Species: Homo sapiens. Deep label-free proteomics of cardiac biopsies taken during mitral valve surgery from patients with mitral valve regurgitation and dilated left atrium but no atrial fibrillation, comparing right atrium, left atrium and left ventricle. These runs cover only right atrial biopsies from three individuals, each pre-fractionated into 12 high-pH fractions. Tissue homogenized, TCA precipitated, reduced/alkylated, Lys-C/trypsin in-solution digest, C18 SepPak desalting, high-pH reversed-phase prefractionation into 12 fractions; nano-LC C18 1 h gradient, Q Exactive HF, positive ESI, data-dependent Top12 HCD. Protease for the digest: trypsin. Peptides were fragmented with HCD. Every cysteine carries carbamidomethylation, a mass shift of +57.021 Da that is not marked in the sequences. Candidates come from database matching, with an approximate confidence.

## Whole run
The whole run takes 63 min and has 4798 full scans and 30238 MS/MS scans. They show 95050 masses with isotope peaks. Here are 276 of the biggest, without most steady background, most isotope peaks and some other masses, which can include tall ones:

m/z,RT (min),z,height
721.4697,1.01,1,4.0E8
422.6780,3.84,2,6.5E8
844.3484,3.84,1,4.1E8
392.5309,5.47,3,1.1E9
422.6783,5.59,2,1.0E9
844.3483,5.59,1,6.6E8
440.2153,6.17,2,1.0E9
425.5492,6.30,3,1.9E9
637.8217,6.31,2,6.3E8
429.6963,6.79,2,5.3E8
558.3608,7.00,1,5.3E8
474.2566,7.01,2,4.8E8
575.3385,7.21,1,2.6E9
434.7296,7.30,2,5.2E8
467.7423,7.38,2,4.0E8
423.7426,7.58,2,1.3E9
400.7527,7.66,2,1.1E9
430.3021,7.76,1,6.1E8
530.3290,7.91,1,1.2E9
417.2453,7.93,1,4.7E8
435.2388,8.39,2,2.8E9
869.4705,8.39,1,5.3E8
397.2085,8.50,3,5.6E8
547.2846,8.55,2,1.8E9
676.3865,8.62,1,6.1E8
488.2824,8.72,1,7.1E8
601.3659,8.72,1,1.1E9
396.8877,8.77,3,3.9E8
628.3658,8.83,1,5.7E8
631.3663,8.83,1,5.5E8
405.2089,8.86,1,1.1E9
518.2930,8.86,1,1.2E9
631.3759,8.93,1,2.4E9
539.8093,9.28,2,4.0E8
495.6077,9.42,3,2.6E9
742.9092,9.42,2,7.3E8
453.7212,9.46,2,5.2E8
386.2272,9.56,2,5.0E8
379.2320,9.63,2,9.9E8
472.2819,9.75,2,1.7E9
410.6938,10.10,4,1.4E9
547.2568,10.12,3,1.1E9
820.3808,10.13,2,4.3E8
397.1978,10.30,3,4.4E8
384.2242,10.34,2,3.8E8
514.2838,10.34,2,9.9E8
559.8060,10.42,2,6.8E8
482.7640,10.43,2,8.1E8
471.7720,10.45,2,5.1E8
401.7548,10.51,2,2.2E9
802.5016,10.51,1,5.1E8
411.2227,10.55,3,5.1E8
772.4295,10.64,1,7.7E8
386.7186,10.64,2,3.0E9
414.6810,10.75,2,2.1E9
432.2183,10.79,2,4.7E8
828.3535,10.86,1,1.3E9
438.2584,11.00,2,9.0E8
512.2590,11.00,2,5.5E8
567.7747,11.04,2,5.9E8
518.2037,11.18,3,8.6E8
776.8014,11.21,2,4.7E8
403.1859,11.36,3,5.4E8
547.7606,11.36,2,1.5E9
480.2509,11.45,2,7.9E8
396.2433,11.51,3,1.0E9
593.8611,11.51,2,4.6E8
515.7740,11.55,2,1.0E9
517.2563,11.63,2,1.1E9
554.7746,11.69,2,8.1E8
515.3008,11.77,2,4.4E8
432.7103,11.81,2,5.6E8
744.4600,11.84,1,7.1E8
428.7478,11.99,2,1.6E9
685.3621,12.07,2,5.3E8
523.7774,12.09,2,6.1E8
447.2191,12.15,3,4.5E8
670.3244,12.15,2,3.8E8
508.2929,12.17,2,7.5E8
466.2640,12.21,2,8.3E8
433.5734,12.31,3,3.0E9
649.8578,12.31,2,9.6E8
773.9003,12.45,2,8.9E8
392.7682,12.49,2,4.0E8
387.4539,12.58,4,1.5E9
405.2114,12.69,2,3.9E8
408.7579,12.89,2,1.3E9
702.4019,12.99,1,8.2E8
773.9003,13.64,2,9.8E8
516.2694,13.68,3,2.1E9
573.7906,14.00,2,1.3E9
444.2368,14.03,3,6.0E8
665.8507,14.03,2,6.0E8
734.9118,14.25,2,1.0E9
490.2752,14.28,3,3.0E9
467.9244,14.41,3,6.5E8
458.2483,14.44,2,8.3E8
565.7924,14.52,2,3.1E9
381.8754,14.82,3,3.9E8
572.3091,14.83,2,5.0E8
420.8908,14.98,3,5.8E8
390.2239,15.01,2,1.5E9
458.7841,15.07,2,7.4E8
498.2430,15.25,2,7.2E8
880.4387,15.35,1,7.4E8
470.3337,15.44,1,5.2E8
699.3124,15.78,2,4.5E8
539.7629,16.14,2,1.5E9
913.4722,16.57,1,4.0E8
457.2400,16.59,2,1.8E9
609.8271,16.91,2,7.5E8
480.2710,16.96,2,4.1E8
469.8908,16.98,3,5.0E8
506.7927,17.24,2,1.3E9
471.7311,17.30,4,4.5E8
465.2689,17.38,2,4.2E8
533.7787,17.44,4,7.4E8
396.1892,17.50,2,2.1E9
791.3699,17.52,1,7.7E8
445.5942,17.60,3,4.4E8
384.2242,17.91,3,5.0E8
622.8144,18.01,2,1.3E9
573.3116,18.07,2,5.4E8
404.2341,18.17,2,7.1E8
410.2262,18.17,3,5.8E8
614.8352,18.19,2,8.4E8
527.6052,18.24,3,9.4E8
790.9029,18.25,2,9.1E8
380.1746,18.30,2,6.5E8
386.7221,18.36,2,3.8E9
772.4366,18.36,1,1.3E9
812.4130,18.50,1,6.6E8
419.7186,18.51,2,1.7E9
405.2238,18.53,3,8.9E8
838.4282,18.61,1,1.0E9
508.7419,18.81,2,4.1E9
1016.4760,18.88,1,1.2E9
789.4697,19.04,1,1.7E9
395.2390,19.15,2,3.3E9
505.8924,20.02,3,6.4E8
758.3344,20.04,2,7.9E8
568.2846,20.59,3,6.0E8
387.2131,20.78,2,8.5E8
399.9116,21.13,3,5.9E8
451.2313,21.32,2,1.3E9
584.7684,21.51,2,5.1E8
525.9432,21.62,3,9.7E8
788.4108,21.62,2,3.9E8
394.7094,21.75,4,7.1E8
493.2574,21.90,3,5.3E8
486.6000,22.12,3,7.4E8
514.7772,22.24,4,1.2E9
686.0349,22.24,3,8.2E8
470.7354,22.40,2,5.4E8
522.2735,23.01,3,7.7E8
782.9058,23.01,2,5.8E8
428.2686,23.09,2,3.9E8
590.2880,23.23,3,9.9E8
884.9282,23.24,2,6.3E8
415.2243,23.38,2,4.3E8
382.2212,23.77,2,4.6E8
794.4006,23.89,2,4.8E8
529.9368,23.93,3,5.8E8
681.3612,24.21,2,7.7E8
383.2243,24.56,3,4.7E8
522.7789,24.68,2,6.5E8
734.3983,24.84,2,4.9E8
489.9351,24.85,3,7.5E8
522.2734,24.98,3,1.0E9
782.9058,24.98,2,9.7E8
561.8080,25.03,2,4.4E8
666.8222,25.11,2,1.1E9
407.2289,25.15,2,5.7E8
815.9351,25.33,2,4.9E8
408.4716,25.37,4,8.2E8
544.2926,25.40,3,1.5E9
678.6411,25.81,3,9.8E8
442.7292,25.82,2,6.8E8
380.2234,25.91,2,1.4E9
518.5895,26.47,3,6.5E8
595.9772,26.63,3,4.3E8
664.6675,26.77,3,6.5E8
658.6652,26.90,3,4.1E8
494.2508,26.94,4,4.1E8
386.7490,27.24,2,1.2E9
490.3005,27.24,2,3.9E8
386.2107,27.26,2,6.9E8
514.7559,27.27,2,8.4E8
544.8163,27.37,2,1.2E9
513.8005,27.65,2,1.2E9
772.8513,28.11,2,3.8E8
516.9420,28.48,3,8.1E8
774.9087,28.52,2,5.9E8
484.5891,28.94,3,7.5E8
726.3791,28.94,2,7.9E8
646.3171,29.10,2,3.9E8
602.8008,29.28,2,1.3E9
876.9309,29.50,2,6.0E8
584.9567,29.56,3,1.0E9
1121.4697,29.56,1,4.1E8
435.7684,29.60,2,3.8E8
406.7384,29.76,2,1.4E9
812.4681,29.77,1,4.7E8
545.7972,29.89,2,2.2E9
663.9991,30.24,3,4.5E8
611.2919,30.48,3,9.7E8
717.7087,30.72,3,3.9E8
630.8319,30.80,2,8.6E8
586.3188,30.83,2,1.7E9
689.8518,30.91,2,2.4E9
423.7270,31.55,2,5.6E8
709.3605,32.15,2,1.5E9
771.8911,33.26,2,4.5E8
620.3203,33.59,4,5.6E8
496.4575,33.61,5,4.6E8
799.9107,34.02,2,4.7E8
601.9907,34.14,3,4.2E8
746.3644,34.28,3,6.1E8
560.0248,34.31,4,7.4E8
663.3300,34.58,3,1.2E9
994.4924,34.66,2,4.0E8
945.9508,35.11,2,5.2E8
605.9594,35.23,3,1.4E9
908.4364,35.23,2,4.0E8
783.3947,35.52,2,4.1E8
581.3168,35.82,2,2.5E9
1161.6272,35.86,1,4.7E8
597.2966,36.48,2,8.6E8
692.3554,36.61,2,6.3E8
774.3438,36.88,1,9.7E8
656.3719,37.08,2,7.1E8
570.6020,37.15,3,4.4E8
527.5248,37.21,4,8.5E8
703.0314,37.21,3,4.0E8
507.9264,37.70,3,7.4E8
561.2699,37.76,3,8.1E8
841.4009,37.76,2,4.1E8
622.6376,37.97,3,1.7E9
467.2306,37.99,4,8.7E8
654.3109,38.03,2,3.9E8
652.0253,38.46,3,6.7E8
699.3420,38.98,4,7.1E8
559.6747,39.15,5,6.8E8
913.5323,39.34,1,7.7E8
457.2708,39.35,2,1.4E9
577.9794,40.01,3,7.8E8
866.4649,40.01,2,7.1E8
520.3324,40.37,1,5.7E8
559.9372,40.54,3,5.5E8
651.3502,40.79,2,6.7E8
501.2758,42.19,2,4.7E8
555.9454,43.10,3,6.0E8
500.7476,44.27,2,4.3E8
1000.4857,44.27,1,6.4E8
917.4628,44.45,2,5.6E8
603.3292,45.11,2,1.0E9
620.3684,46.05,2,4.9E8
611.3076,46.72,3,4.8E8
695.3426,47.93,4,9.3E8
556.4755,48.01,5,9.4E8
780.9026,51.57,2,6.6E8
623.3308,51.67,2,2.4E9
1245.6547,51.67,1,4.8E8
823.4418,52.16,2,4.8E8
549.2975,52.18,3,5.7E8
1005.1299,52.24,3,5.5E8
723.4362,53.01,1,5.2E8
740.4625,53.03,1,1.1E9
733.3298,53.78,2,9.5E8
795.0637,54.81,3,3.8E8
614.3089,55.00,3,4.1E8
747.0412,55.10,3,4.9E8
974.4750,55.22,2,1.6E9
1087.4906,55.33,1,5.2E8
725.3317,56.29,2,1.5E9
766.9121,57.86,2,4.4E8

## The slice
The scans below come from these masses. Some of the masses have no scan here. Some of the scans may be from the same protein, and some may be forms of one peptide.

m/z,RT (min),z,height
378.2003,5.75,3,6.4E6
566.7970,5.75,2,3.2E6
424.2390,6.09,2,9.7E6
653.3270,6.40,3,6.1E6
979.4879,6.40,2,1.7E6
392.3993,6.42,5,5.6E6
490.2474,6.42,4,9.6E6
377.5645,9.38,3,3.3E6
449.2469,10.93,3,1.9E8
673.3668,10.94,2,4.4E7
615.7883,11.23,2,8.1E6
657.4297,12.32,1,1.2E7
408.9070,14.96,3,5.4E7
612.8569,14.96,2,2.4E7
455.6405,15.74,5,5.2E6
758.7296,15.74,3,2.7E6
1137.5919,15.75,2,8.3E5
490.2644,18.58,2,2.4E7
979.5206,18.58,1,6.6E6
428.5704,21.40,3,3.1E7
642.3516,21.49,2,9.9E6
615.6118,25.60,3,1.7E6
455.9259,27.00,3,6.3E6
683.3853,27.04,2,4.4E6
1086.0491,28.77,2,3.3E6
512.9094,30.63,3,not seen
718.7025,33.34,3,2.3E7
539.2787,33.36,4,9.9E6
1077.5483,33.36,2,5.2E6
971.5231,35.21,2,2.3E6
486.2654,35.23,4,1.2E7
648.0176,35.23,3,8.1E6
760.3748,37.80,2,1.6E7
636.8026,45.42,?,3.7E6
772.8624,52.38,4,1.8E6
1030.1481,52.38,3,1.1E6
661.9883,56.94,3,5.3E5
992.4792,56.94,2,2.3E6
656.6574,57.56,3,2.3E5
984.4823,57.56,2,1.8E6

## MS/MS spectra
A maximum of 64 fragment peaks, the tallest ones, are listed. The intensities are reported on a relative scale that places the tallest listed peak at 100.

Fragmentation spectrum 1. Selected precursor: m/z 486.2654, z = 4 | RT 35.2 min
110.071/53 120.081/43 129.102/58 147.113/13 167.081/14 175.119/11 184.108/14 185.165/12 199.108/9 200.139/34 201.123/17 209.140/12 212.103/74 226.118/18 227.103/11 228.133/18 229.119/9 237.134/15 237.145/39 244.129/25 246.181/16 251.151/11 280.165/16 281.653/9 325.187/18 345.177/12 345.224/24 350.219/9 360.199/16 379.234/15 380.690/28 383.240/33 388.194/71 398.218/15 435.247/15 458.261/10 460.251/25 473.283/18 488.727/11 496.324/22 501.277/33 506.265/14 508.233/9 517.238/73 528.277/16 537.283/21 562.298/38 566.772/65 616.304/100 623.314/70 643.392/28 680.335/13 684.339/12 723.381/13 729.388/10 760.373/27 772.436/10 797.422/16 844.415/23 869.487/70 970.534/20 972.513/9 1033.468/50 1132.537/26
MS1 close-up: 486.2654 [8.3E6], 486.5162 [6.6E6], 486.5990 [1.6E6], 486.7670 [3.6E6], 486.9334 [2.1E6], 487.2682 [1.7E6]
Peak labels:
147.113	y1 +K
246.181	y2 +V
383.240	y3 +H
496.324	y4 +L
643.392	y5 +F
772.436	y6 +E
869.487	y7 +P
435.247	y7^2
970.534	y8 +T
388.194	b4
501.277	b5 +L
616.304	b6 +D
729.388	b7 +L
844.415	b8 +D
972.513	b9 +K
537.283	b10^2 +T
129.102	y1-18
528.277	b10-18^2
360.199	a4
473.283	a5
345.177	int DKT
350.219	int LHV
398.218	int FLH
458.261	int LDKT
723.381	int PEFLHV
110.071	imm H
120.081	imm F
Peptide call: GRSSLDLDKTPEFLHVK
Reliability: near certain

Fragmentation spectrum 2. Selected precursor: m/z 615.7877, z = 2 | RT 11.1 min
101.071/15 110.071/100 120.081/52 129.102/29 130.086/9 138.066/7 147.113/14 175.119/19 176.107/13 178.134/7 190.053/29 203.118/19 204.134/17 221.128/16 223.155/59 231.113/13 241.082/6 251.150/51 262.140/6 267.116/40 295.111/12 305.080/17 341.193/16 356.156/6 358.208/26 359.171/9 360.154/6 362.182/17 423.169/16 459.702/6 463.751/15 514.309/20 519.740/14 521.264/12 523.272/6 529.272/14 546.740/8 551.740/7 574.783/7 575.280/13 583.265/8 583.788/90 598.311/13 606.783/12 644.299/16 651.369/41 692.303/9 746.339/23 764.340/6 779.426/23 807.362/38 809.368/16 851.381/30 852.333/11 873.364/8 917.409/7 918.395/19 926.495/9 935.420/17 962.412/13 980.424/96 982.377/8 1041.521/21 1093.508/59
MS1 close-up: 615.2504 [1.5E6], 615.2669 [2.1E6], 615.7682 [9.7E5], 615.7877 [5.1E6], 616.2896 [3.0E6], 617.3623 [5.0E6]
Peak labels:
147.113	y1 +K
204.134	y2 +G
358.208	y4 +PG
514.309	y5 +R
651.369	y6 +H
779.426	y7 +Q
926.495	y8 +F
463.751	y8^2
1041.521	y9 +D
521.264	y9^2
190.053	b1 +[+42.0106]-M[+15.9949]
305.080	b2 +D
873.364	b6
129.102	y1-18
130.086	y1-17
241.082	b2-64
809.368	b6-64
583.788	precursor-64^2
606.783	precursor-18^2
101.071	imm Q
110.071	imm H
120.081	imm F
Peptide call: [+42.0106]-M[+15.9949]DFQHRPGGK
Reliability: near certain

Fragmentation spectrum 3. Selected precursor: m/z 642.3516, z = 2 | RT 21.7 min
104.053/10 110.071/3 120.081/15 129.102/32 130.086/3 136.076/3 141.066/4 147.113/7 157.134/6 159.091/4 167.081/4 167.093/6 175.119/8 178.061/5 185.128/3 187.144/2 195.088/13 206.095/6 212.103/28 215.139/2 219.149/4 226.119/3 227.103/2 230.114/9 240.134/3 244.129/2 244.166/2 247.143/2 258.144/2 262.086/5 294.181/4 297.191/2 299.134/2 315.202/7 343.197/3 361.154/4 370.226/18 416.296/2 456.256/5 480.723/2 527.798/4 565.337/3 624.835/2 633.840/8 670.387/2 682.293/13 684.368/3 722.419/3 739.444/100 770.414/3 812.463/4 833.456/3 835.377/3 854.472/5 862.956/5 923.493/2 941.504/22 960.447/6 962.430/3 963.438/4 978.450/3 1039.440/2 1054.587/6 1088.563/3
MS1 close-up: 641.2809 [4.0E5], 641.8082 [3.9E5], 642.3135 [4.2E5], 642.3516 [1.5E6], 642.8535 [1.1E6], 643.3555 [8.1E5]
Peak labels:
175.119	y1 +R
416.296	y3 +LK
739.444	y6 +PPE
370.226	y6^2
854.472	y7 +D
941.504	y8 +S
1054.587	y9 +I
527.798	y9^2
230.114	b3 +GTA
343.197	b4 +I
722.419	y6-17
923.493	y8-18
141.066	b2-18
212.103	b3-18
315.202	a4
633.840	precursor-17^2
157.134	int AI-28
185.128	int AI
227.103	int PE
565.337	int PPELK
Peptide call: GTAISDPPELKR
Reliability: near certain

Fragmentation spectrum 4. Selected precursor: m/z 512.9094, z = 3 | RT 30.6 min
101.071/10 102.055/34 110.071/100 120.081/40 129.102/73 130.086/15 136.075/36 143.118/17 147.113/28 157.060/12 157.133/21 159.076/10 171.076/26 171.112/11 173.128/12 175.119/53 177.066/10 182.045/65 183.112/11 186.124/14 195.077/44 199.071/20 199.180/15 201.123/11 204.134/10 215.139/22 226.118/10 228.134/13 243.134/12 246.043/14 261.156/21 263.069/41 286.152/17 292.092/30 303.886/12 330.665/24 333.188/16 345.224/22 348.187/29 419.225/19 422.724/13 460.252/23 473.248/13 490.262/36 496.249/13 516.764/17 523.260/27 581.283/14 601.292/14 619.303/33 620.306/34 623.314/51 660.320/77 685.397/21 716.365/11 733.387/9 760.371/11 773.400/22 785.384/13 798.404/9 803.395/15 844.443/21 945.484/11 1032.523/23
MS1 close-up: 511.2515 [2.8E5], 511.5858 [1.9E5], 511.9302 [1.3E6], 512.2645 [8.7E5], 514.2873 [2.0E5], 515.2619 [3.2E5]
Peak labels:
175.119	y1 +R
333.188	y3 +AS
523.260	y4 +W[+3.9949]
660.320	y5 +H
330.665	y5^2
773.400	y6 +I
844.443	y7 +A
422.724	y7^2
945.484	y8 +T
473.248	y8^2
1032.523	y9 +S
516.764	y9^2
581.283	y10^2 +E
263.069	b2 +DM[+15.9949]
199.071	b2-64
102.055	imm E
110.071	imm H
Peptide call: DM[+15.9949]LESTAIHW[+3.9949]ASR
Reliability: very likely

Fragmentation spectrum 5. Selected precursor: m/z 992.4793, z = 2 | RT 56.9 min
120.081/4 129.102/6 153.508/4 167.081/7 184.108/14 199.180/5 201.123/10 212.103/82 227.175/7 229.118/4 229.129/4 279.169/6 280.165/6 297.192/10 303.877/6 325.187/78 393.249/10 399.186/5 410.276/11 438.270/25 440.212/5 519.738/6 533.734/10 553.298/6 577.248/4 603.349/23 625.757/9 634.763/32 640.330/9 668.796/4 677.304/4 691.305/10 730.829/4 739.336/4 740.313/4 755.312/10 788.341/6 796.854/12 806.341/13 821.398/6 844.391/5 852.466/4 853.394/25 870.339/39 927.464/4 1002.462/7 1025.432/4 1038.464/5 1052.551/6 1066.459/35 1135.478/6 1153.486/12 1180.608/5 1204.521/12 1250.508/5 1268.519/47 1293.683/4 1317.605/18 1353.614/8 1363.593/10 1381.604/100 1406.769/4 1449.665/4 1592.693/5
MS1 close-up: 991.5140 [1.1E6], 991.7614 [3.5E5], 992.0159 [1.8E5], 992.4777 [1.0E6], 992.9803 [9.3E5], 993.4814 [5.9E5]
Peak labels:
279.169	y2 +LF
603.349	y5 +PNL
229.118	b2 +DI
755.312	b6
870.339	b7 +D
1066.459	b9 +PV
533.734	b9^2
1153.486	b10 +S
577.248	b10^2
1268.519	b11 +D
634.763	b11^2
1381.604	b12 +L
691.305	b12^2
1592.693	b14 +PN
796.854	b14^2
853.394	b15^2 +L
806.341	b7-64
1002.462	b9-64
1135.478	b10-18
1204.521	b11-64
1250.508	b11-18
625.757	b11-18^2
1317.605	b12-64
1363.593	b12-18
730.829	b13-18^2
788.341	b14-17^2
844.391	b15-18^2
201.123	a2
1038.464	a9
1353.614	a12
184.108	int PN-28
199.180	int LL-28
212.103	int PN
227.175	int LL
325.187	int LPN
399.186	int DPVS
438.270	int LPNL
440.212	int DLPN
120.081	imm F
Peptide call: DIQNM[+15.9949]HDPVSDLPNLLF
Reliability: near certain

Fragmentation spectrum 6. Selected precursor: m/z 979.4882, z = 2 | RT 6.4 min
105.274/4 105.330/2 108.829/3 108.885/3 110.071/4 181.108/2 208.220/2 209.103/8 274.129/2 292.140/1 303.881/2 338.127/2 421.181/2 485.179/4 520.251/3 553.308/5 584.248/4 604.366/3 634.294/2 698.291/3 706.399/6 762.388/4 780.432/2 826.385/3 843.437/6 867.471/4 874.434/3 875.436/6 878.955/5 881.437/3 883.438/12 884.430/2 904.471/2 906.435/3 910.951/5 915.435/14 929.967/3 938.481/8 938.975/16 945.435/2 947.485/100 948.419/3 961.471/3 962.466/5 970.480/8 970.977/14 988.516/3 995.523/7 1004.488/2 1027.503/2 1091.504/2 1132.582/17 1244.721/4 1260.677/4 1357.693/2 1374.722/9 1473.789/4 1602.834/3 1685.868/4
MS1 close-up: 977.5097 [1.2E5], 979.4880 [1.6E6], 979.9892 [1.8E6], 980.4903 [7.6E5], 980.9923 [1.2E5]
Peak labels:
553.308	y4
780.432	y6 +NI
867.471	y7 +S
995.523	y8 +Q
1132.582	y9 +H
1260.677	y10 +K
1374.722	y11 +N
1473.789	y12 +V
1602.834	y13 +E
875.436	y14^2 +M[+15.9949]
910.951	y15^2 +A
209.103	b2 +HA
485.179	b4 +M[+15.9949]E
584.248	b5 +V
698.291	b6 +N
826.385	b7 +K
1091.504	b9 +HQ
906.435	b15^2
1357.693	y11-17
1685.868	y14-64
843.437	y14-64^2
878.955	y15-64^2
292.140	b3-64
338.127	b3-18
421.181	b4-64
520.251	b5-64
634.294	b6-64
762.388	b7-64
945.435	b8-18
1027.503	b9-64
181.108	a2
947.485	precursor-64^2
970.480	precursor-18^2
970.977	precursor-17^2
110.071	imm H
Peptide call: HAM[+15.9949]EVNKHQSNISYRK
Reliability: near certain

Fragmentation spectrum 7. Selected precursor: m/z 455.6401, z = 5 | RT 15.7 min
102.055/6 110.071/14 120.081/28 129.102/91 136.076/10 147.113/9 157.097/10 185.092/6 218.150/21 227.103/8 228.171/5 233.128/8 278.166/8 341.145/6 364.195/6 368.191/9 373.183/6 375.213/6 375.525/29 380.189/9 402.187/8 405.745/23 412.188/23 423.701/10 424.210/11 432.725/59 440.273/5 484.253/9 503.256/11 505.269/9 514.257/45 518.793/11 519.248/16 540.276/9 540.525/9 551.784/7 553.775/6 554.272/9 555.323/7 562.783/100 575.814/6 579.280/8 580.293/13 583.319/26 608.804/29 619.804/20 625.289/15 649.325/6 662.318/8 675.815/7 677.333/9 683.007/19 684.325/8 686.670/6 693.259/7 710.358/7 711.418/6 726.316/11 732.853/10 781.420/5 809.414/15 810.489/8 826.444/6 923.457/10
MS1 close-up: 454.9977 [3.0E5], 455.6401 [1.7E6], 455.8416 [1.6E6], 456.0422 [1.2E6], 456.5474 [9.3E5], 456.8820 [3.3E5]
Peak labels:
484.253	y4
364.195	y6^2 +SR
432.725	y7^2 +H
514.257	y8^2 +Y
562.783	y9^2 +P
375.525	y9^3
619.804	y10^2 +N
684.325	y11^2 +E
732.853	y12^2 +P
649.325	y16^3
683.007	y17^3 +T
228.171	b2 +VK
810.489	b7
405.745	b7^2
518.793	b9^2 +PE
575.814	b10^2 +N
710.358	y6-17
424.210	y7-17^2
553.775	y9-18^2
554.272	y9-17^2
675.815	y11-17^2
583.319	b5-17
227.103	int PE
341.145	int PEN
373.183	int TDR
102.055	imm E
110.071	imm H
136.076	imm Y
Peptide call: VKTDRPLPENPYHSRPRPD
Reliability: near certain

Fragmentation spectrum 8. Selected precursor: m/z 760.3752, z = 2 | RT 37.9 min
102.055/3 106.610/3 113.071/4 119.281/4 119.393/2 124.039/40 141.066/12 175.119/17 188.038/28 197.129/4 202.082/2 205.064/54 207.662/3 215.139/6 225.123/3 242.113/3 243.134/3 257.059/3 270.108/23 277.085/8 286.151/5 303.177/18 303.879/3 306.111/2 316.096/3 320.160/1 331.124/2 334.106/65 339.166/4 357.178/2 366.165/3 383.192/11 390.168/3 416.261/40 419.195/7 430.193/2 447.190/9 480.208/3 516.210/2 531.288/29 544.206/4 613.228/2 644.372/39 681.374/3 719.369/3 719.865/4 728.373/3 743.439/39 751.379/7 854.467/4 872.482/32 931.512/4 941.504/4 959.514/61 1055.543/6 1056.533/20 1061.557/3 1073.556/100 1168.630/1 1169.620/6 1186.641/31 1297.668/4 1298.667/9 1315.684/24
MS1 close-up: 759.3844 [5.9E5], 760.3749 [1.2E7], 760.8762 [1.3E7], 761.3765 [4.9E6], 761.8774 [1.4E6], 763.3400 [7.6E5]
Peak labels:
175.119	y1 +R
303.177	y2 +Q
416.261	y3 +I
531.288	y4 +D
644.372	y5 +L
743.439	y6 +V
872.482	y7 +E
959.514	y8 +S
1073.556	y9 +N
1186.641	y10 +L
1315.684	y11 +E
205.064	b2 +GM[+15.9949]
334.106	b3 +E
447.190	b4 +L
286.151	y2-17
854.467	y7-18
941.504	y8-18
1055.543	y9-18
1056.533	y9-17
1168.630	y10-18
1169.620	y10-17
1297.668	y11-18
1298.667	y11-17
141.066	b2-64
270.108	b3-64
316.096	b3-18
383.192	b4-64
544.206	b5-17
306.111	a3
419.195	a4
728.373	precursor-64^2
202.082	int NS
215.139	int EL-28
225.123	int EL-18
243.134	int EL
277.085	int M[+15.9949]E
331.124	int NSE
339.166	int ELN-18
357.178	int ELN
390.168	int M[+15.9949]EL
430.193	int NSEV
102.055	imm E
Peptide call: GM[+15.9949]ELNSEVLDIQR
Reliability: near certain

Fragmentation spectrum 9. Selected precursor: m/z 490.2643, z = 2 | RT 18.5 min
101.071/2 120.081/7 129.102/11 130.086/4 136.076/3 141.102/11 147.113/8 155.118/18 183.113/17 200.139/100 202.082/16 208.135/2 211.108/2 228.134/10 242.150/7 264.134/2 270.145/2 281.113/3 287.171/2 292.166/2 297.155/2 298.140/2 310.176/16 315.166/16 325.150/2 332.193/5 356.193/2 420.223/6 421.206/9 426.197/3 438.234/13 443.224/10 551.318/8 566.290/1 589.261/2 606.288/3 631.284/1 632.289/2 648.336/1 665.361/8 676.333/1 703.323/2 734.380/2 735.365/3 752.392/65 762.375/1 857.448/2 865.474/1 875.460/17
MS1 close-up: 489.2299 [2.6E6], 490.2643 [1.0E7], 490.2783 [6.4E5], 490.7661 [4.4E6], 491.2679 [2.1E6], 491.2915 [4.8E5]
Peak labels:
147.113	y1 +K
310.176	y2 +Y
438.234	y3 +Q
551.318	y4 +L
665.361	y5 +N
752.392	y6 +S
865.474	y7 +I
228.134	b2 +NI
315.166	b3 +S
129.102	y1-18
130.086	y1-17
292.166	y2-18
420.223	y3-18
421.206	y3-17
648.336	y5-17
734.380	y6-18
735.365	y6-17
211.108	b2-17
297.155	b3-18
298.140	b3-17
200.139	a2
287.171	a3
202.082	int SN
242.150	int LQ
356.193	int NLQ
443.224	int SNLQ
101.071	imm Q
136.076	imm Y
Peptide call: NISNLQYK
Reliability: near certain

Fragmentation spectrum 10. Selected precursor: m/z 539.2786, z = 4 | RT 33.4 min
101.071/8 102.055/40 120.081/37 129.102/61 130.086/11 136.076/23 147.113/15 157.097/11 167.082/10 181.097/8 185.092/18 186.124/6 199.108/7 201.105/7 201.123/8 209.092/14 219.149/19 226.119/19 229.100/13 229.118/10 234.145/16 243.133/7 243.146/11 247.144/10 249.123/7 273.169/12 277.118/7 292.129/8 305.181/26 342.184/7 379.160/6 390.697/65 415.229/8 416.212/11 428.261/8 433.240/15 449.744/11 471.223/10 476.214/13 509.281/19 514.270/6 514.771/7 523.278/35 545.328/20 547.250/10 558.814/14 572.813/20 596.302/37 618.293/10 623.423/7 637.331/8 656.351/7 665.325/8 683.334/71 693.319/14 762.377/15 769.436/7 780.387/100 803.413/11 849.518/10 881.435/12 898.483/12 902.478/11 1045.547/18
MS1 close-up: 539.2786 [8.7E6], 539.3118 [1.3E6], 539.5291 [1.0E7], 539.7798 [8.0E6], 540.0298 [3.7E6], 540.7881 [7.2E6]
Peak labels:
147.113	y1 +K
234.145	y2 +S
305.181	y3 +A
433.240	y4 +Q
596.302	y5 +Y
683.334	y6 +S
780.387	y7 +P
390.697	y7^2
881.435	y8 +T
243.146	b2 +NK
428.261	b4 +GK
656.351	b6 +PM
769.436	b7 +L
898.483	b8 +E
449.744	b8^2
1045.547	b9 +F
523.278	b9^2
572.813	b10^2 +V
637.331	b11^2 +E
129.102	y1-18
130.086	y1-17
415.229	y4-18
416.212	y4-17
665.325	y6-18
762.377	y7-18
226.119	b2-17
514.270	b9-18^2
157.097	int PS-28
167.082	int PS-18
181.097	int TP-18
185.092	int PS
186.124	int KG
199.108	int TP
201.105	int PM-28
201.123	int VE-28
219.149	int FV-28
229.100	int PM
229.118	int VE
243.133	int LE
247.144	int FV
249.123	int EF-28
277.118	int EF
292.129	int YQ
342.184	int PML
379.160	int SYQ
476.214	int PSYQ
547.250	int PSYQA
618.293	int PMLEF
101.071	imm Q
102.055	imm E
120.081	imm F
136.076	imm Y
514.771	b9-18^2 M+1
Peptide call: NKGKPMLEFVETPSYQASK
Reliability: near certain

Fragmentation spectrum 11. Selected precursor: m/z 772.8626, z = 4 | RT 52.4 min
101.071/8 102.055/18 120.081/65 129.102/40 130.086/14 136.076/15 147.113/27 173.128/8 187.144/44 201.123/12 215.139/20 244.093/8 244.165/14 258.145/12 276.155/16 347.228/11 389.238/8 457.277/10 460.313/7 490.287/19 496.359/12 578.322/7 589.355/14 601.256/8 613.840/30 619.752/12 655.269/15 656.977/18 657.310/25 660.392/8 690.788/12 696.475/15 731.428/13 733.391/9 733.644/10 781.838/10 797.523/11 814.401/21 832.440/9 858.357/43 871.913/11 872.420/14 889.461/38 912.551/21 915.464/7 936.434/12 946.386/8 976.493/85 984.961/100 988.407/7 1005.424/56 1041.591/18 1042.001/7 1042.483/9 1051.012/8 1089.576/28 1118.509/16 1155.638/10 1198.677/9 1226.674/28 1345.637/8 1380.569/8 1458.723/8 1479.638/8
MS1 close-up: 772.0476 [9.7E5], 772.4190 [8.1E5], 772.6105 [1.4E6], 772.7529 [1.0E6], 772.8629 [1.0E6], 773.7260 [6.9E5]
Peak labels:
147.113	y1 +K
276.155	y2 +E
389.238	y3 +L
490.287	y4 +T
589.355	y5 +V
660.392	y6 +A
731.428	y7 +A
814.401	y14^2
871.913	y15^2 +D
936.434	y16^2 +E
984.961	y17^2 +P
656.977	y17^3
601.256	b6
858.357	b9 +AGE
1005.424	b10 +F
1118.509	b11 +L
129.102	y1-18
130.086	y1-17
258.145	y2-18
655.269	b7-17
988.407	b10-17
173.128	int VT-28
187.144	int TL-28
201.123	int VT
215.139	int TL
102.055	imm E
120.081	imm F
136.076	imm Y
657.310	y17^3 M+1
872.420	y15^2 M+1
Peptide call: KNGN[+0.9840]GEAGEFLPEDFRDGEYEAAVTLEK selected as M+2
Reliability: toss-up
Alternatives: KN[+0.9840]GNGEAGEFLPEDFRDGEYEAAVTLEK selected as M+2 (toss-up)

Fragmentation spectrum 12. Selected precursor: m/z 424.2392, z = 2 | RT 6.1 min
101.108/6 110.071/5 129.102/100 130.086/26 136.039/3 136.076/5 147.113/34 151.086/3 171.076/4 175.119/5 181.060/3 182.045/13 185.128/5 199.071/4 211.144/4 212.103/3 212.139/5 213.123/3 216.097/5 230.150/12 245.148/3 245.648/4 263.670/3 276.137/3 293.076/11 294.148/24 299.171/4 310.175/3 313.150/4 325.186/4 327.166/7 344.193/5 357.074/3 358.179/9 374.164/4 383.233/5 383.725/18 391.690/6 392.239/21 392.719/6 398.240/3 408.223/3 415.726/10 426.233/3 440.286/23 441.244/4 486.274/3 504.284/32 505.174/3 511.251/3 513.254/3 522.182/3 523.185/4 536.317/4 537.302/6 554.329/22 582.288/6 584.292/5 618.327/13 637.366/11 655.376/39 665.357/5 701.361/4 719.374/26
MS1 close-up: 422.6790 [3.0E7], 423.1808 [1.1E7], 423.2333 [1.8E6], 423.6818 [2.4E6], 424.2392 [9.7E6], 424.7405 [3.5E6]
Peak labels:
147.113	y1 +K
294.148	y2 +M[+15.9949]
504.284	y4 +PL
618.327	y5 +N
719.374	y6 +T
230.150	b2 +KT
344.193	b3 +N
441.244	b4 +P
554.329	b5 +L
701.361	b6 +M[+15.9949]
129.102	y1-18
130.086	y1-17
276.137	y2-18
440.286	y4-64
486.274	y4-18
655.376	y6-64
212.139	b2-18
213.123	b2-17
327.166	b3-17
536.317	b5-18
537.302	b5-17
637.366	b6-64
101.108	a1
392.239	precursor-64^2
415.726	precursor-17^2
313.150	int TNP
325.186	int NPL
358.179	int PLM[+15.9949]
426.233	int TNPL
Peptide call: KTNPLM[+15.9949]K
Reliability: near certain

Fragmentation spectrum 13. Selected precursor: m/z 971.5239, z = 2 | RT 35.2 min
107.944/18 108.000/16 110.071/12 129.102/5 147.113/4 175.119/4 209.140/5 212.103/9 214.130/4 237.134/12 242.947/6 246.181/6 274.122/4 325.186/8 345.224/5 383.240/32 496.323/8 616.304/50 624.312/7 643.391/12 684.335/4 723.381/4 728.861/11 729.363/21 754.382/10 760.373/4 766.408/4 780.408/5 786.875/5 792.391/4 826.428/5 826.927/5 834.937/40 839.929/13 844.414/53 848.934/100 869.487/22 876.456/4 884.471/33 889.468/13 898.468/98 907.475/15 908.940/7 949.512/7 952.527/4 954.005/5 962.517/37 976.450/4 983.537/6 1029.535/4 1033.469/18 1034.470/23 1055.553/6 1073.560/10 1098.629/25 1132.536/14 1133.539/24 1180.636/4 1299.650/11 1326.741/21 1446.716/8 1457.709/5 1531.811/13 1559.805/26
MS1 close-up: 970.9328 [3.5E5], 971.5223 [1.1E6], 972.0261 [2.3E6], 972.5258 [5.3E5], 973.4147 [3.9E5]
The same neutral mass as scan 1, in a different charge state and at about the same time. Recurring here: scan 1's b6, b8, y1, y2, y3, y4, y5 and y7.
Peak labels:
147.113	y1 +K
246.181	y2 +V
383.240	y3 +H
496.323	y4 +L
643.391	y5 +F
869.487	y7 +PE
1098.629	y9 +KT
1326.741	y11 +LD
214.130	b2 +GR
616.304	b6
844.414	b8 +LD
1073.560	b10 +KT
1299.650	b12 +PE
1446.716	b13 +F
1559.805	b14 +L
780.408	b14^2
848.934	b15^2 +H
898.468	b16^2 +V
129.102	y1-18
952.527	y8-18
1055.553	b10-18
839.929	b15-18^2
889.468	b16-18^2
1531.811	a14
962.517	precursor-18^2
209.140	int HV-28
237.134	int HV
624.312	int PEFLH
723.381	int PEFLHV
110.071	imm H
Peptide call: GRSSLDLDKTPEFLHVK
Reliability: near certain

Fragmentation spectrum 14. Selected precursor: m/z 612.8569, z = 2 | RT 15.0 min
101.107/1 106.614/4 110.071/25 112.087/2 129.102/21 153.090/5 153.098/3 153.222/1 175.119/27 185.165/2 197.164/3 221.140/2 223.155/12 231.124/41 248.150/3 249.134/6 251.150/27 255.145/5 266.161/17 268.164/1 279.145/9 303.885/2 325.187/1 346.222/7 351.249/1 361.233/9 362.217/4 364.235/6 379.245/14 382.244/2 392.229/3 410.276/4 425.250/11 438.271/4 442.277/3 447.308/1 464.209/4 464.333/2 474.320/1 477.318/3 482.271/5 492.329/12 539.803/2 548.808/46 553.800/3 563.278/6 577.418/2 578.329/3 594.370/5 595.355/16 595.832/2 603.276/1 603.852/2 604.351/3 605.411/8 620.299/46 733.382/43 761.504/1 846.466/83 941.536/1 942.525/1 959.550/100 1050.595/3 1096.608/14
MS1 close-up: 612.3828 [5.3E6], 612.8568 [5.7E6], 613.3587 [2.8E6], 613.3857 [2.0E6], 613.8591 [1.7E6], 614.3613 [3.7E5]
Peak labels:
175.119	y1 +R
464.209	y4 +SSD
563.278	y5 +V
620.299	y6 +G
733.382	y7 +I
846.466	y8 +L
959.550	y9 +L
1096.608	y10 +H
548.808	y10^2
266.161	b2 +KH
379.245	b3 +L
492.329	b4 +L
605.411	b5 +I
761.504	b7 +GV
1050.595	b10 +SSD
603.276	y6-17
941.536	y9-18
942.525	y9-17
539.803	y10-18^2
248.150	b2-18
249.134	b2-17
361.233	b3-18
362.217	b3-17
474.320	b4-18
101.107	a1
351.249	a3
464.333	a4
577.418	a5
603.852	precursor-18^2
223.155	int HL-28
251.150	int HL
364.235	int HLL
477.318	int HLLI
110.071	imm H
112.087	imm R-17
Peptide call: KHLLIGVSSDR
Reliability: near certain

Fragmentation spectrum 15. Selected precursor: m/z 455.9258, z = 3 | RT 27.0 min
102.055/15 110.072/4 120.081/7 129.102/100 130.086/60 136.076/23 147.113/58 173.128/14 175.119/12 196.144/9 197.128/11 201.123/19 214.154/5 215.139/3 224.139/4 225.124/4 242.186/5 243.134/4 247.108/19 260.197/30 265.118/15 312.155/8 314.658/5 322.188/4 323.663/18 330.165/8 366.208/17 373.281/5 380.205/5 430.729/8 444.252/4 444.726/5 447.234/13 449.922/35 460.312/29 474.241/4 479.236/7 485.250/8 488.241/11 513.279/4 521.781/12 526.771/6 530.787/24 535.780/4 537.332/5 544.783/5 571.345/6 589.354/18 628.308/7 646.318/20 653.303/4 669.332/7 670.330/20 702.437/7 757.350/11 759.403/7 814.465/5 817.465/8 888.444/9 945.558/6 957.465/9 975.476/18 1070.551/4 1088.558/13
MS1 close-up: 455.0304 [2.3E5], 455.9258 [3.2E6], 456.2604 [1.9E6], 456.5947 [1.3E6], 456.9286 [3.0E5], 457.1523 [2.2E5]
Peak labels:
147.113	y1 +K
260.197	y2 +I
373.281	y3 +I
460.312	y4 +S
589.354	y5 +E
702.437	y6 +L
817.465	y7 +D
945.558	y8 +K
537.332	y9^2 +K
129.102	y1-18
130.086	y1-17
242.186	y2-18
571.345	y5-18
646.318	b5-18
323.663	b5-18^2
759.403	b6-18
380.205	b6-18^2
888.444	b7-18
444.726	b7-18^2
975.476	b8-18
488.241	b8-18^2
1088.558	b9-18
544.783	b9-18^2
102.055	a1
265.118	a2
449.922	precursor-18^3
173.128	int SI-28
201.123	int SI
215.139	int LE-28
225.124	int LE-18
243.134	int LE
312.155	int LES-18
330.165	int LES
136.076	imm Y
Peptide call: EYKKDLESIIK
Reliability: near certain

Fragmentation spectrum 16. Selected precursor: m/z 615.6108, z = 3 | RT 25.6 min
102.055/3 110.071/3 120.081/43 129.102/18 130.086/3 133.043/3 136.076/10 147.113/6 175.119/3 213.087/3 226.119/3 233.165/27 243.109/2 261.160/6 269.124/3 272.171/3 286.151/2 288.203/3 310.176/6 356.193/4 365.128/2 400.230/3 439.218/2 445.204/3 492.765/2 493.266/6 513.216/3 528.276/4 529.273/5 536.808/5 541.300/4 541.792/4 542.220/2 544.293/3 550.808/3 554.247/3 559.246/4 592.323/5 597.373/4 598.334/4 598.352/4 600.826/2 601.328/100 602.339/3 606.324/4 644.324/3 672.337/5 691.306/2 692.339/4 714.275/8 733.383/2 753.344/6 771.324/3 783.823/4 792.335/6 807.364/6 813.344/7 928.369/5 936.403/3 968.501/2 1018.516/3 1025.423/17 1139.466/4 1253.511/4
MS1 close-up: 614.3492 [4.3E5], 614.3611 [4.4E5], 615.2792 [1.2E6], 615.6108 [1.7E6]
Peak labels:
147.113	y1 +K
310.176	y2 +Y
439.218	y3 +E
554.247	y4 +D
714.275	y5 +C
813.344	y6 +V
928.369	y7 +D
1025.423	y8 +P
513.216	y8^2
1139.466	y9 +N
1253.511	y10 +N
691.306	y11^2 +K
792.335	y13^2 +SD
261.160	b2 +FL
129.102	y1-18
130.086	y1-17
783.823	y13-17^2
445.204	b4-18
233.165	a2
102.055	imm E
120.081	imm F
133.043	imm C(cam)
136.076	imm Y
Peptide call: FLSDKNNPDVCDEYK selected as M+1
Reliability: near certain

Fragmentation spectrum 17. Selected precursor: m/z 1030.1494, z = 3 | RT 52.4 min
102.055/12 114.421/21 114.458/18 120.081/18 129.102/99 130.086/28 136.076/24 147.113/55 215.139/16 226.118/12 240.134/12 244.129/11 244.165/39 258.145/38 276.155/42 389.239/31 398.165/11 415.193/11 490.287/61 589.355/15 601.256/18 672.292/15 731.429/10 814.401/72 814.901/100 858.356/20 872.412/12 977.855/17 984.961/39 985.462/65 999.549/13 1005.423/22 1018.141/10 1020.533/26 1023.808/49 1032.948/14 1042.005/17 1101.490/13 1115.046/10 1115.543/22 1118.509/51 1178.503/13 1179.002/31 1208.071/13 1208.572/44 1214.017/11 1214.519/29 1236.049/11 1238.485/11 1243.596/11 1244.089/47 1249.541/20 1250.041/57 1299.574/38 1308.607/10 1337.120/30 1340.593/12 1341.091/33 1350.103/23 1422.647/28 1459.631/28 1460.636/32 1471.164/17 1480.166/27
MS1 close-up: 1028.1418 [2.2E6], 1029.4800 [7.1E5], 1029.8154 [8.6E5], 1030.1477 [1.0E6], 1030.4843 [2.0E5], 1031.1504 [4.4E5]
Peak labels:
147.113	y1 +K
276.155	y2 +E
389.239	y3 +L
490.287	y4 +T
589.355	y5 +V
731.429	y7 +AA
814.401	y14^2
984.961	y17^2 +PED
1115.046	y19^2 +FL
1208.071	y21^2 +GE
1243.596	y22^2 +A
1422.647	y26^2
415.193	b4
601.256	b6 +GE
672.292	b7 +A
858.356	b9 +GE
1005.423	b10 +F
1118.509	b11 +L
1459.631	b14 +PED
1178.503	b21^2
1214.017	b22^2 +A
1249.541	b23^2 +A
129.102	y1-18
130.086	y1-17
258.145	y2-18
1471.164	y27-17^2
226.118	b2-17
398.165	b4-17
1101.490	b11-17
1340.593	b25-18^2
1341.091	b25-17^2
1023.808	precursor-17^3
215.139	int TL
102.055	imm E
120.081	imm F
136.076	imm Y
814.901	y14^2 M+1
985.462	y17^2 M+1
1115.543	y19^2 M+1
1179.002	b21^2 M+1
1208.572	y21^2 M+1
1214.519	b22^2 M+1
1244.089	y22^2 M+1
1250.041	b23^2 M+1
1460.636	b14 M+1
Peptide call: KNGN[+0.9840]GEAGEFLPEDFRDGEYEAAVTLEK selected as M+2
Reliability: likely
Alternatives: KN[+0.9840]GNGEAGEFLPEDFRDGEYEAAVTLEK selected as M+2 (long shot)

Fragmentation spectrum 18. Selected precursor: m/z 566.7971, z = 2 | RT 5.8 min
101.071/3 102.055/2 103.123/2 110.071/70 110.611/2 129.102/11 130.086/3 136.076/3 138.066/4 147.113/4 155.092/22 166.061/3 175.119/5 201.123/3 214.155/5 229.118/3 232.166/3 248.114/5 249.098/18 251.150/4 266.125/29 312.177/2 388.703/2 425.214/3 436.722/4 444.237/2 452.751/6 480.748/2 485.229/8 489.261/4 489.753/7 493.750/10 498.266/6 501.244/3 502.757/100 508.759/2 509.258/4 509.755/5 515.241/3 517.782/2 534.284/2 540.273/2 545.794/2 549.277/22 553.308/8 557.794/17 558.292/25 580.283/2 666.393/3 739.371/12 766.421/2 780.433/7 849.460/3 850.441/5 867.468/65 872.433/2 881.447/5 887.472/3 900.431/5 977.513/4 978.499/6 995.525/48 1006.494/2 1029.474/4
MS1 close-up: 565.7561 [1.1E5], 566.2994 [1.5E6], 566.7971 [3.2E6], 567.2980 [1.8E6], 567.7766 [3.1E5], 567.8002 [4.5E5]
Against scan 6, the neutral mass is about 825.38 Da lighter. Recurring here: scan 6's y4, y6, y7 and y8. Moved by the same mass, divided by the ion's charge: that scan's b9 to 266.125 (b2 here), y15^2 to 498.266 (y8^2 here).
Peak labels:
147.113	y1 +K
553.308	y4 +SYR
666.393	y5 +I
780.433	y6 +N
867.468	y7 +S
995.525	y8 +Q
498.266	y8^2
266.125	b2 +HQ
580.283	b5 +SNI
129.102	y1-18
130.086	y1-17
849.460	y7-18
850.441	y7-17
977.513	y8-18
978.499	y8-17
489.261	y8-18^2
489.753	y8-17^2
248.114	b2-18
249.098	b2-17
485.229	b8-17^2
557.794	precursor-18^2
201.123	int IS
101.071	imm Q
110.071	imm H
136.076	imm Y
Peptide call: HQSNISYRK
Reliability: near certain

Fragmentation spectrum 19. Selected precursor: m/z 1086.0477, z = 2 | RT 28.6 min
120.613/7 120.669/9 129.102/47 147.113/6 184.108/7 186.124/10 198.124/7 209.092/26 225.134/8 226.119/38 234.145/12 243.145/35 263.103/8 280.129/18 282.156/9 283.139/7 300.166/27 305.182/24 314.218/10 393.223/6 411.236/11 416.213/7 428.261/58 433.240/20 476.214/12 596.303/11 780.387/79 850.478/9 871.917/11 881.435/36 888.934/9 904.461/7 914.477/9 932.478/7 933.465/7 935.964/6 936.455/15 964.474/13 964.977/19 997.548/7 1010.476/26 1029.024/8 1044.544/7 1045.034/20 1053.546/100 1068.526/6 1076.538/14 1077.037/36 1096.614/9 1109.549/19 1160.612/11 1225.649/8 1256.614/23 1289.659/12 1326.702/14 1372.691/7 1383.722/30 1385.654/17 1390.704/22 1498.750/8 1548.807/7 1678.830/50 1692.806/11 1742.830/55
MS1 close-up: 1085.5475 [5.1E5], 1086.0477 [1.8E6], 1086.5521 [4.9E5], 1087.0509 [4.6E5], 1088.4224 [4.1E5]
Peak labels:
147.113	y1 +K
234.145	y2 +S
305.182	y3 +A
433.240	y4 +Q
596.303	y5 +Y
780.387	y7 +PS
881.435	y8 +T
1010.476	y9 +E
1109.549	y10 +V
1256.614	y11 +F
1385.654	y12 +E
1498.750	y13 +L
1742.830	y15 +PM[+15.9949]
871.917	y15^2
935.964	y16^2 +K
964.474	y17^2 +G
243.145	b2 +NK
300.166	b3 +G
428.261	b4 +K
914.477	b8
1160.612	b10 +FV
1289.659	b11 +E
1390.704	b12 +T
933.465	b16^2
129.102	y1-18
416.213	y4-17
1678.830	y15-64
932.478	y17-64^2
225.134	b2-18
226.119	b2-17
282.156	b3-18
283.139	b3-17
411.236	b4-17
850.478	b8-64
997.548	b9-64
1096.614	b10-64
1225.649	b11-64
1326.702	b12-64
1372.691	b12-18
1053.546	precursor-64^2
1076.538	precursor-18^2
1077.037	precursor-17^2
186.124	int KG
314.218	int KGK
476.214	int PSYQ
964.977	y17^2 M+1
Peptide call: NKGKPM[+15.9949]LEFVETPSYQASK selected as M+1
Reliability: very likely
Alternatives: NKGKP[+15.9949]MLEFVETPSYQASK selected as M+1 (long shot)

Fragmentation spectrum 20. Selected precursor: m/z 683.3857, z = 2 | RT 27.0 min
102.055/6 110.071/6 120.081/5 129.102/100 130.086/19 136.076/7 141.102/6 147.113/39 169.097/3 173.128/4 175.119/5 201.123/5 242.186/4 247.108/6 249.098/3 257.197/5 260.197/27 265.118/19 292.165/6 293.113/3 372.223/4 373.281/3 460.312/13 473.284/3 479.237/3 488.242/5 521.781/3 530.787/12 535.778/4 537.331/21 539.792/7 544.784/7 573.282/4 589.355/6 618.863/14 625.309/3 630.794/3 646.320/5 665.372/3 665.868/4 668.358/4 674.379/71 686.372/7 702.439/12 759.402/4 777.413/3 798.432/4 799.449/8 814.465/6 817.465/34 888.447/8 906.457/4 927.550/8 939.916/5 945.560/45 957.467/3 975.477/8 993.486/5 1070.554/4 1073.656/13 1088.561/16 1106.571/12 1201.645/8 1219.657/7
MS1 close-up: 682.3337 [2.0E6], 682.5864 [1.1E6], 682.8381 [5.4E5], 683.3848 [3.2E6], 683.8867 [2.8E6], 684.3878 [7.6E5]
Same neutral mass as scan 15, at another charge and at about the same time. Shared peaks include that scan's y2, y3, y4, y5, y6, y7, y8 and y9^2.
Peak labels:
147.113	y1 +K
260.197	y2 +I
373.281	y3 +I
460.312	y4 +S
589.355	y5 +E
702.439	y6 +L
817.465	y7 +D
945.560	y8 +K
473.284	y8^2
1073.656	y9 +K
537.331	y9^2
618.863	y10^2 +Y
293.113	b2 +EY
777.413	b6
906.457	b7 +E
993.486	b8 +S
1106.571	b9 +I
1219.657	b10 +I
129.102	y1-18
130.086	y1-17
242.186	y2-18
799.449	y7-18
927.550	y8-18
646.320	b5-18
759.402	b6-18
888.447	b7-18
975.477	b8-18
488.242	b8-18^2
1088.561	b9-18
544.784	b9-18^2
1201.645	b10-18
102.055	a1
265.118	a2
674.379	precursor-18^2
173.128	int SI-28
201.123	int SI
257.197	int KK
292.165	int YK
372.223	int KKD
136.076	imm Y
Peptide call: EYKKDLESIIK
Reliability: near certain

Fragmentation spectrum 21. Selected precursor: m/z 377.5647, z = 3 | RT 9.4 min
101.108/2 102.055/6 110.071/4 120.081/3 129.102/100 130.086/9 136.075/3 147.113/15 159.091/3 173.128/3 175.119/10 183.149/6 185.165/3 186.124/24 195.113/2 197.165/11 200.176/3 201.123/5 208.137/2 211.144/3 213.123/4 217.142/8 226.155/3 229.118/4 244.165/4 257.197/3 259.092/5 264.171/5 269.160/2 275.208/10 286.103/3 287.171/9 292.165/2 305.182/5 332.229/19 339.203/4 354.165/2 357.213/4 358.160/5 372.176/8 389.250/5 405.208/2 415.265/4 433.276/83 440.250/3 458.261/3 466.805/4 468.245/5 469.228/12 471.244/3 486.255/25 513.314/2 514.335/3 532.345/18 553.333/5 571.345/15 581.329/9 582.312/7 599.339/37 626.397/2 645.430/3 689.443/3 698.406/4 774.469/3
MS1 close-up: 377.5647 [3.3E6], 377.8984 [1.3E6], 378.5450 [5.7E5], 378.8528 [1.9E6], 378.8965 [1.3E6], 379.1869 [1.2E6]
Peak labels:
147.113	y1 +K
332.229	y3 +KG
532.345	y5 +SI
645.430	y6 +I
774.469	y7 +E
357.213	b3 +KDL
486.255	b4 +E
599.339	b5 +I
129.102	y1-18
130.086	y1-17
186.124	y2-18
514.335	y5-18
339.203	b3-18
468.245	b4-18
469.228	b4-17
581.329	b5-18
582.312	b5-17
101.108	a1
458.261	a4
571.345	a5
358.160	int DLE
471.244	int DLEI
102.055	imm E
Peptide call: KDLEISIKGK
Reliability: likely
Alternatives: KDLESIIKGK (long shot)

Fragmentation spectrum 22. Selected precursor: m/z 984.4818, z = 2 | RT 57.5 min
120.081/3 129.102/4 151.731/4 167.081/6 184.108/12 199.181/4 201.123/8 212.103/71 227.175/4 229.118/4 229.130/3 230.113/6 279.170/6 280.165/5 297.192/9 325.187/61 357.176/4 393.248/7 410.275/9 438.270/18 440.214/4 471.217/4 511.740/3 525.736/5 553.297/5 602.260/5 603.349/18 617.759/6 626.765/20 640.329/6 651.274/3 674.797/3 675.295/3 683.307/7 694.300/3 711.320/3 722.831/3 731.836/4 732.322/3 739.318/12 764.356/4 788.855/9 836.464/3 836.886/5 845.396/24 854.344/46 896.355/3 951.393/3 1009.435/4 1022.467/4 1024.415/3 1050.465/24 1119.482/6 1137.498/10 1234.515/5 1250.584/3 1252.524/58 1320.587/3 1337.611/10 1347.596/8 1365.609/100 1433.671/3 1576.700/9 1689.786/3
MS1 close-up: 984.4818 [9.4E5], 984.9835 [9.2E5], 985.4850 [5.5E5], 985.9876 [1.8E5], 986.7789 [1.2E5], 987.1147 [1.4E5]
Compared with scan 5, this peptide measures about 15.99 Da lighter. Shared peaks include scan 5's b2, y2 and y5. Shifted by that mass, divided by the ion's charge: that scan's b6 to 739.318, b7 to 854.344, b9 to 1050.465, b9^2 to 525.736, b10 to 1137.498.
Peak labels:
279.170	y2 +LF
603.349	y5 +PNL
229.118	b2 +DI
357.176	b3 +Q
471.217	b4 +N
602.260	b5 +M
739.318	b6 +H
854.344	b7 +D
951.393	b8 +P
1050.465	b9 +V
525.736	b9^2
1137.498	b10 +S
1252.524	b11 +D
626.765	b11^2
1365.609	b12 +L
683.307	b12^2
731.836	b13^2 +P
1576.700	b14 +N
788.855	b14^2
1689.786	b15 +L
845.396	b15^2
1119.482	b10-18
1234.515	b11-18
617.759	b11-18^2
1347.596	b12-18
674.797	b12-17^2
722.831	b13-18^2
836.886	b15-17^2
201.123	a2
711.320	a6
1022.467	a9
1337.611	a12
184.108	int PN-28
199.181	int LL-28
212.103	int PN
227.175	int LL
325.187	int LPN
438.270	int LPNL
440.214	int DLPN
120.081	imm F
675.295	b12-17^2 M+1
Peptide call: DIQNMHDPVSDLPNLLF
Reliability: near certain

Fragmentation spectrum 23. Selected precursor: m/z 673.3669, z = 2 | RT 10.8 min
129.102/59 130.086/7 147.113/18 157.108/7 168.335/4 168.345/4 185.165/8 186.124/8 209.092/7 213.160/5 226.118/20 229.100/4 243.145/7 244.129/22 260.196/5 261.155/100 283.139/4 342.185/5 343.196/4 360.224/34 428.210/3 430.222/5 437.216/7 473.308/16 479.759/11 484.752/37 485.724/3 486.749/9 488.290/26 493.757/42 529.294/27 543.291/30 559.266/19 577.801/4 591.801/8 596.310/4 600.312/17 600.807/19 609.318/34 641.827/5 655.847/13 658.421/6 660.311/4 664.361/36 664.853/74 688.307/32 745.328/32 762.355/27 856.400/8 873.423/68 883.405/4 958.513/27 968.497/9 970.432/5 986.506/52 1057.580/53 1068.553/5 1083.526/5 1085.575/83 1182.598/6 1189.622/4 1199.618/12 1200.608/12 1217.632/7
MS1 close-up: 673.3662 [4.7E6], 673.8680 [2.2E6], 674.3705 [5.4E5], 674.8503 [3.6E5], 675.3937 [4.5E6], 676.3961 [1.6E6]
Peak labels:
147.113	y1 +K
261.155	y2 +N
360.224	y3 +V
473.308	y4 +L
658.421	y6 +GK
1189.622	y10
430.222	b3 +RCL
559.266	b4 +E
688.307	b5 +E
745.328	b6 +G
873.423	b7 +K
437.216	b7^2
986.506	b8 +L
493.757	b8^2
1085.575	b9 +V
543.291	b9^2
1199.618	b10 +N
600.312	b10^2
129.102	y1-18
130.086	y1-17
243.145	y2-18
244.129	y2-17
343.196	y3-17
856.400	b7-17
428.210	b7-18^2
968.497	b8-18
484.752	b8-18^2
1068.553	b9-17
1182.598	b10-17
591.801	b10-17^2
660.311	a5
958.513	a8
1057.580	a9
664.361	precursor-18^2
664.853	precursor-17^2
185.165	int LV-28
186.124	int GK
213.160	int LV
Peptide call: RCLEEGKLVNK
Reliability: near certain

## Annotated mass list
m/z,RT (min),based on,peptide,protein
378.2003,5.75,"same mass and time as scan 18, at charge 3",HQSNISYRK,NEBL
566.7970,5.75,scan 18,HQSNISYRK,NEBL
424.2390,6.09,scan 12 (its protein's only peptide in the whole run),KTNPLM[+15.9949]K,MT-CYB (rests on one peptide)
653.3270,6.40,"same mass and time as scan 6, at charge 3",HAM[+15.9949]EVNKHQSNISYRK,NEBL
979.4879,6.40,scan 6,HAM[+15.9949]EVNKHQSNISYRK,NEBL
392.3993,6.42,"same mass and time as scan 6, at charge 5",HAM[+15.9949]EVNKHQSNISYRK,NEBL
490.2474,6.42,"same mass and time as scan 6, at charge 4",HAM[+15.9949]EVNKHQSNISYRK,NEBL
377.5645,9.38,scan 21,KDLEISIKGK (uncertain),-
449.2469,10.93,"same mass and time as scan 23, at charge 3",RCLEEGKLVNK,NDUFA8
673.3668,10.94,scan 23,RCLEEGKLVNK,NDUFA8
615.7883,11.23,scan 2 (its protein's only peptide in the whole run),[+42.0106]-M[+15.9949]DFQHRPGGK,SF3A2 (rests on one peptide)
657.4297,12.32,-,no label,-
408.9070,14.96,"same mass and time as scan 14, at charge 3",KHLLIGVSSDR,ATP5F1C
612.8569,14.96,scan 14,KHLLIGVSSDR,ATP5F1C
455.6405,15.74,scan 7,VKTDRPLPENPYHSRPRPD,NDUFA8
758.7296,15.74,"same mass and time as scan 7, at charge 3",VKTDRPLPENPYHSRPRPD,NDUFA8
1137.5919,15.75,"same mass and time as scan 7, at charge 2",VKTDRPLPENPYHSRPRPD,NDUFA8
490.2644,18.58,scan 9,NISNLQYK,NEBL
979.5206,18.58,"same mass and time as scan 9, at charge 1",NISNLQYK,NEBL
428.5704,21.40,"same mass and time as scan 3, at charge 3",GTAISDPPELKR,NEBL
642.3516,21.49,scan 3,GTAISDPPELKR,NEBL
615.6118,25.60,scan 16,FLSDKNNPDVCDEYK selected as M+1,ANKRD1
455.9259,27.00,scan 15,EYKKDLESIIK,NEBL
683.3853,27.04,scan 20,EYKKDLESIIK,NEBL
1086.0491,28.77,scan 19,NKGKPM[+15.9949]LEFVETPSYQASK selected as M+1 (site uncertain),NEBL
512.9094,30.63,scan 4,DM[+15.9949]LESTAIHW[+3.9949]ASR,ANKRD1
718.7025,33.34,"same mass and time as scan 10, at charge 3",NKGKPMLEFVETPSYQASK,NEBL
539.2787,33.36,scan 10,NKGKPMLEFVETPSYQASK,NEBL
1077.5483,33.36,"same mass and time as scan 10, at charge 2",NKGKPMLEFVETPSYQASK,NEBL
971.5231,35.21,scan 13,GRSSLDLDKTPEFLHVK,NEBL
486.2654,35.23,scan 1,GRSSLDLDKTPEFLHVK,NEBL
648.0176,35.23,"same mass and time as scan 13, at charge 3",GRSSLDLDKTPEFLHVK,NEBL
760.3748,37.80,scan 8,GM[+15.9949]ELNSEVLDIQR,NEBL
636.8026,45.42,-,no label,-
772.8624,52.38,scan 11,KNGN[+0.9840]GEAGEFLPEDFRDGEYEAAVTLEK selected as M+2 (uncertain),ANKRD1
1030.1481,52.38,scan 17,KNGN[+0.9840]GEAGEFLPEDFRDGEYEAAVTLEK selected as M+2 (uncertain),ANKRD1
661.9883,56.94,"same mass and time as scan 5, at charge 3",DIQNM[+15.9949]HDPVSDLPNLLF,NEBL
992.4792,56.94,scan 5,DIQNM[+15.9949]HDPVSDLPNLLF,NEBL
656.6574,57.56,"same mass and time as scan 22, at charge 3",DIQNMHDPVSDLPNLLF,NEBL
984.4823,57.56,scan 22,DIQNMHDPVSDLPNLLF,NEBL

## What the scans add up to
- Scans 1, 3, 5, 6, 8, 9, 10, 13, 15, 18, 19, 20 and 22: 9 peptides of Nebulette (NEBL, O76041). These scans cover residues 150-165, 272-288, 346-364, 385-401, 424-436, 448-458, 651-658 and 695-706 of its 1014 residues.
- Scans 4, 11, 16 and 17: 3 peptides of Ankyrin repeat domain-containing protein 1 (ANKRD1, Q15327). These scans cover residues 14-41, 139-153 and 183-195 of its 319 residues.
- Scans 7 and 23: 2 peptides of NADH dehydrogenase [ubiquinone] 1 alpha subcomplex subunit 8 (NDUFA8, P51970). These scans cover residues 55-65 and 131-149 of its 172 residues.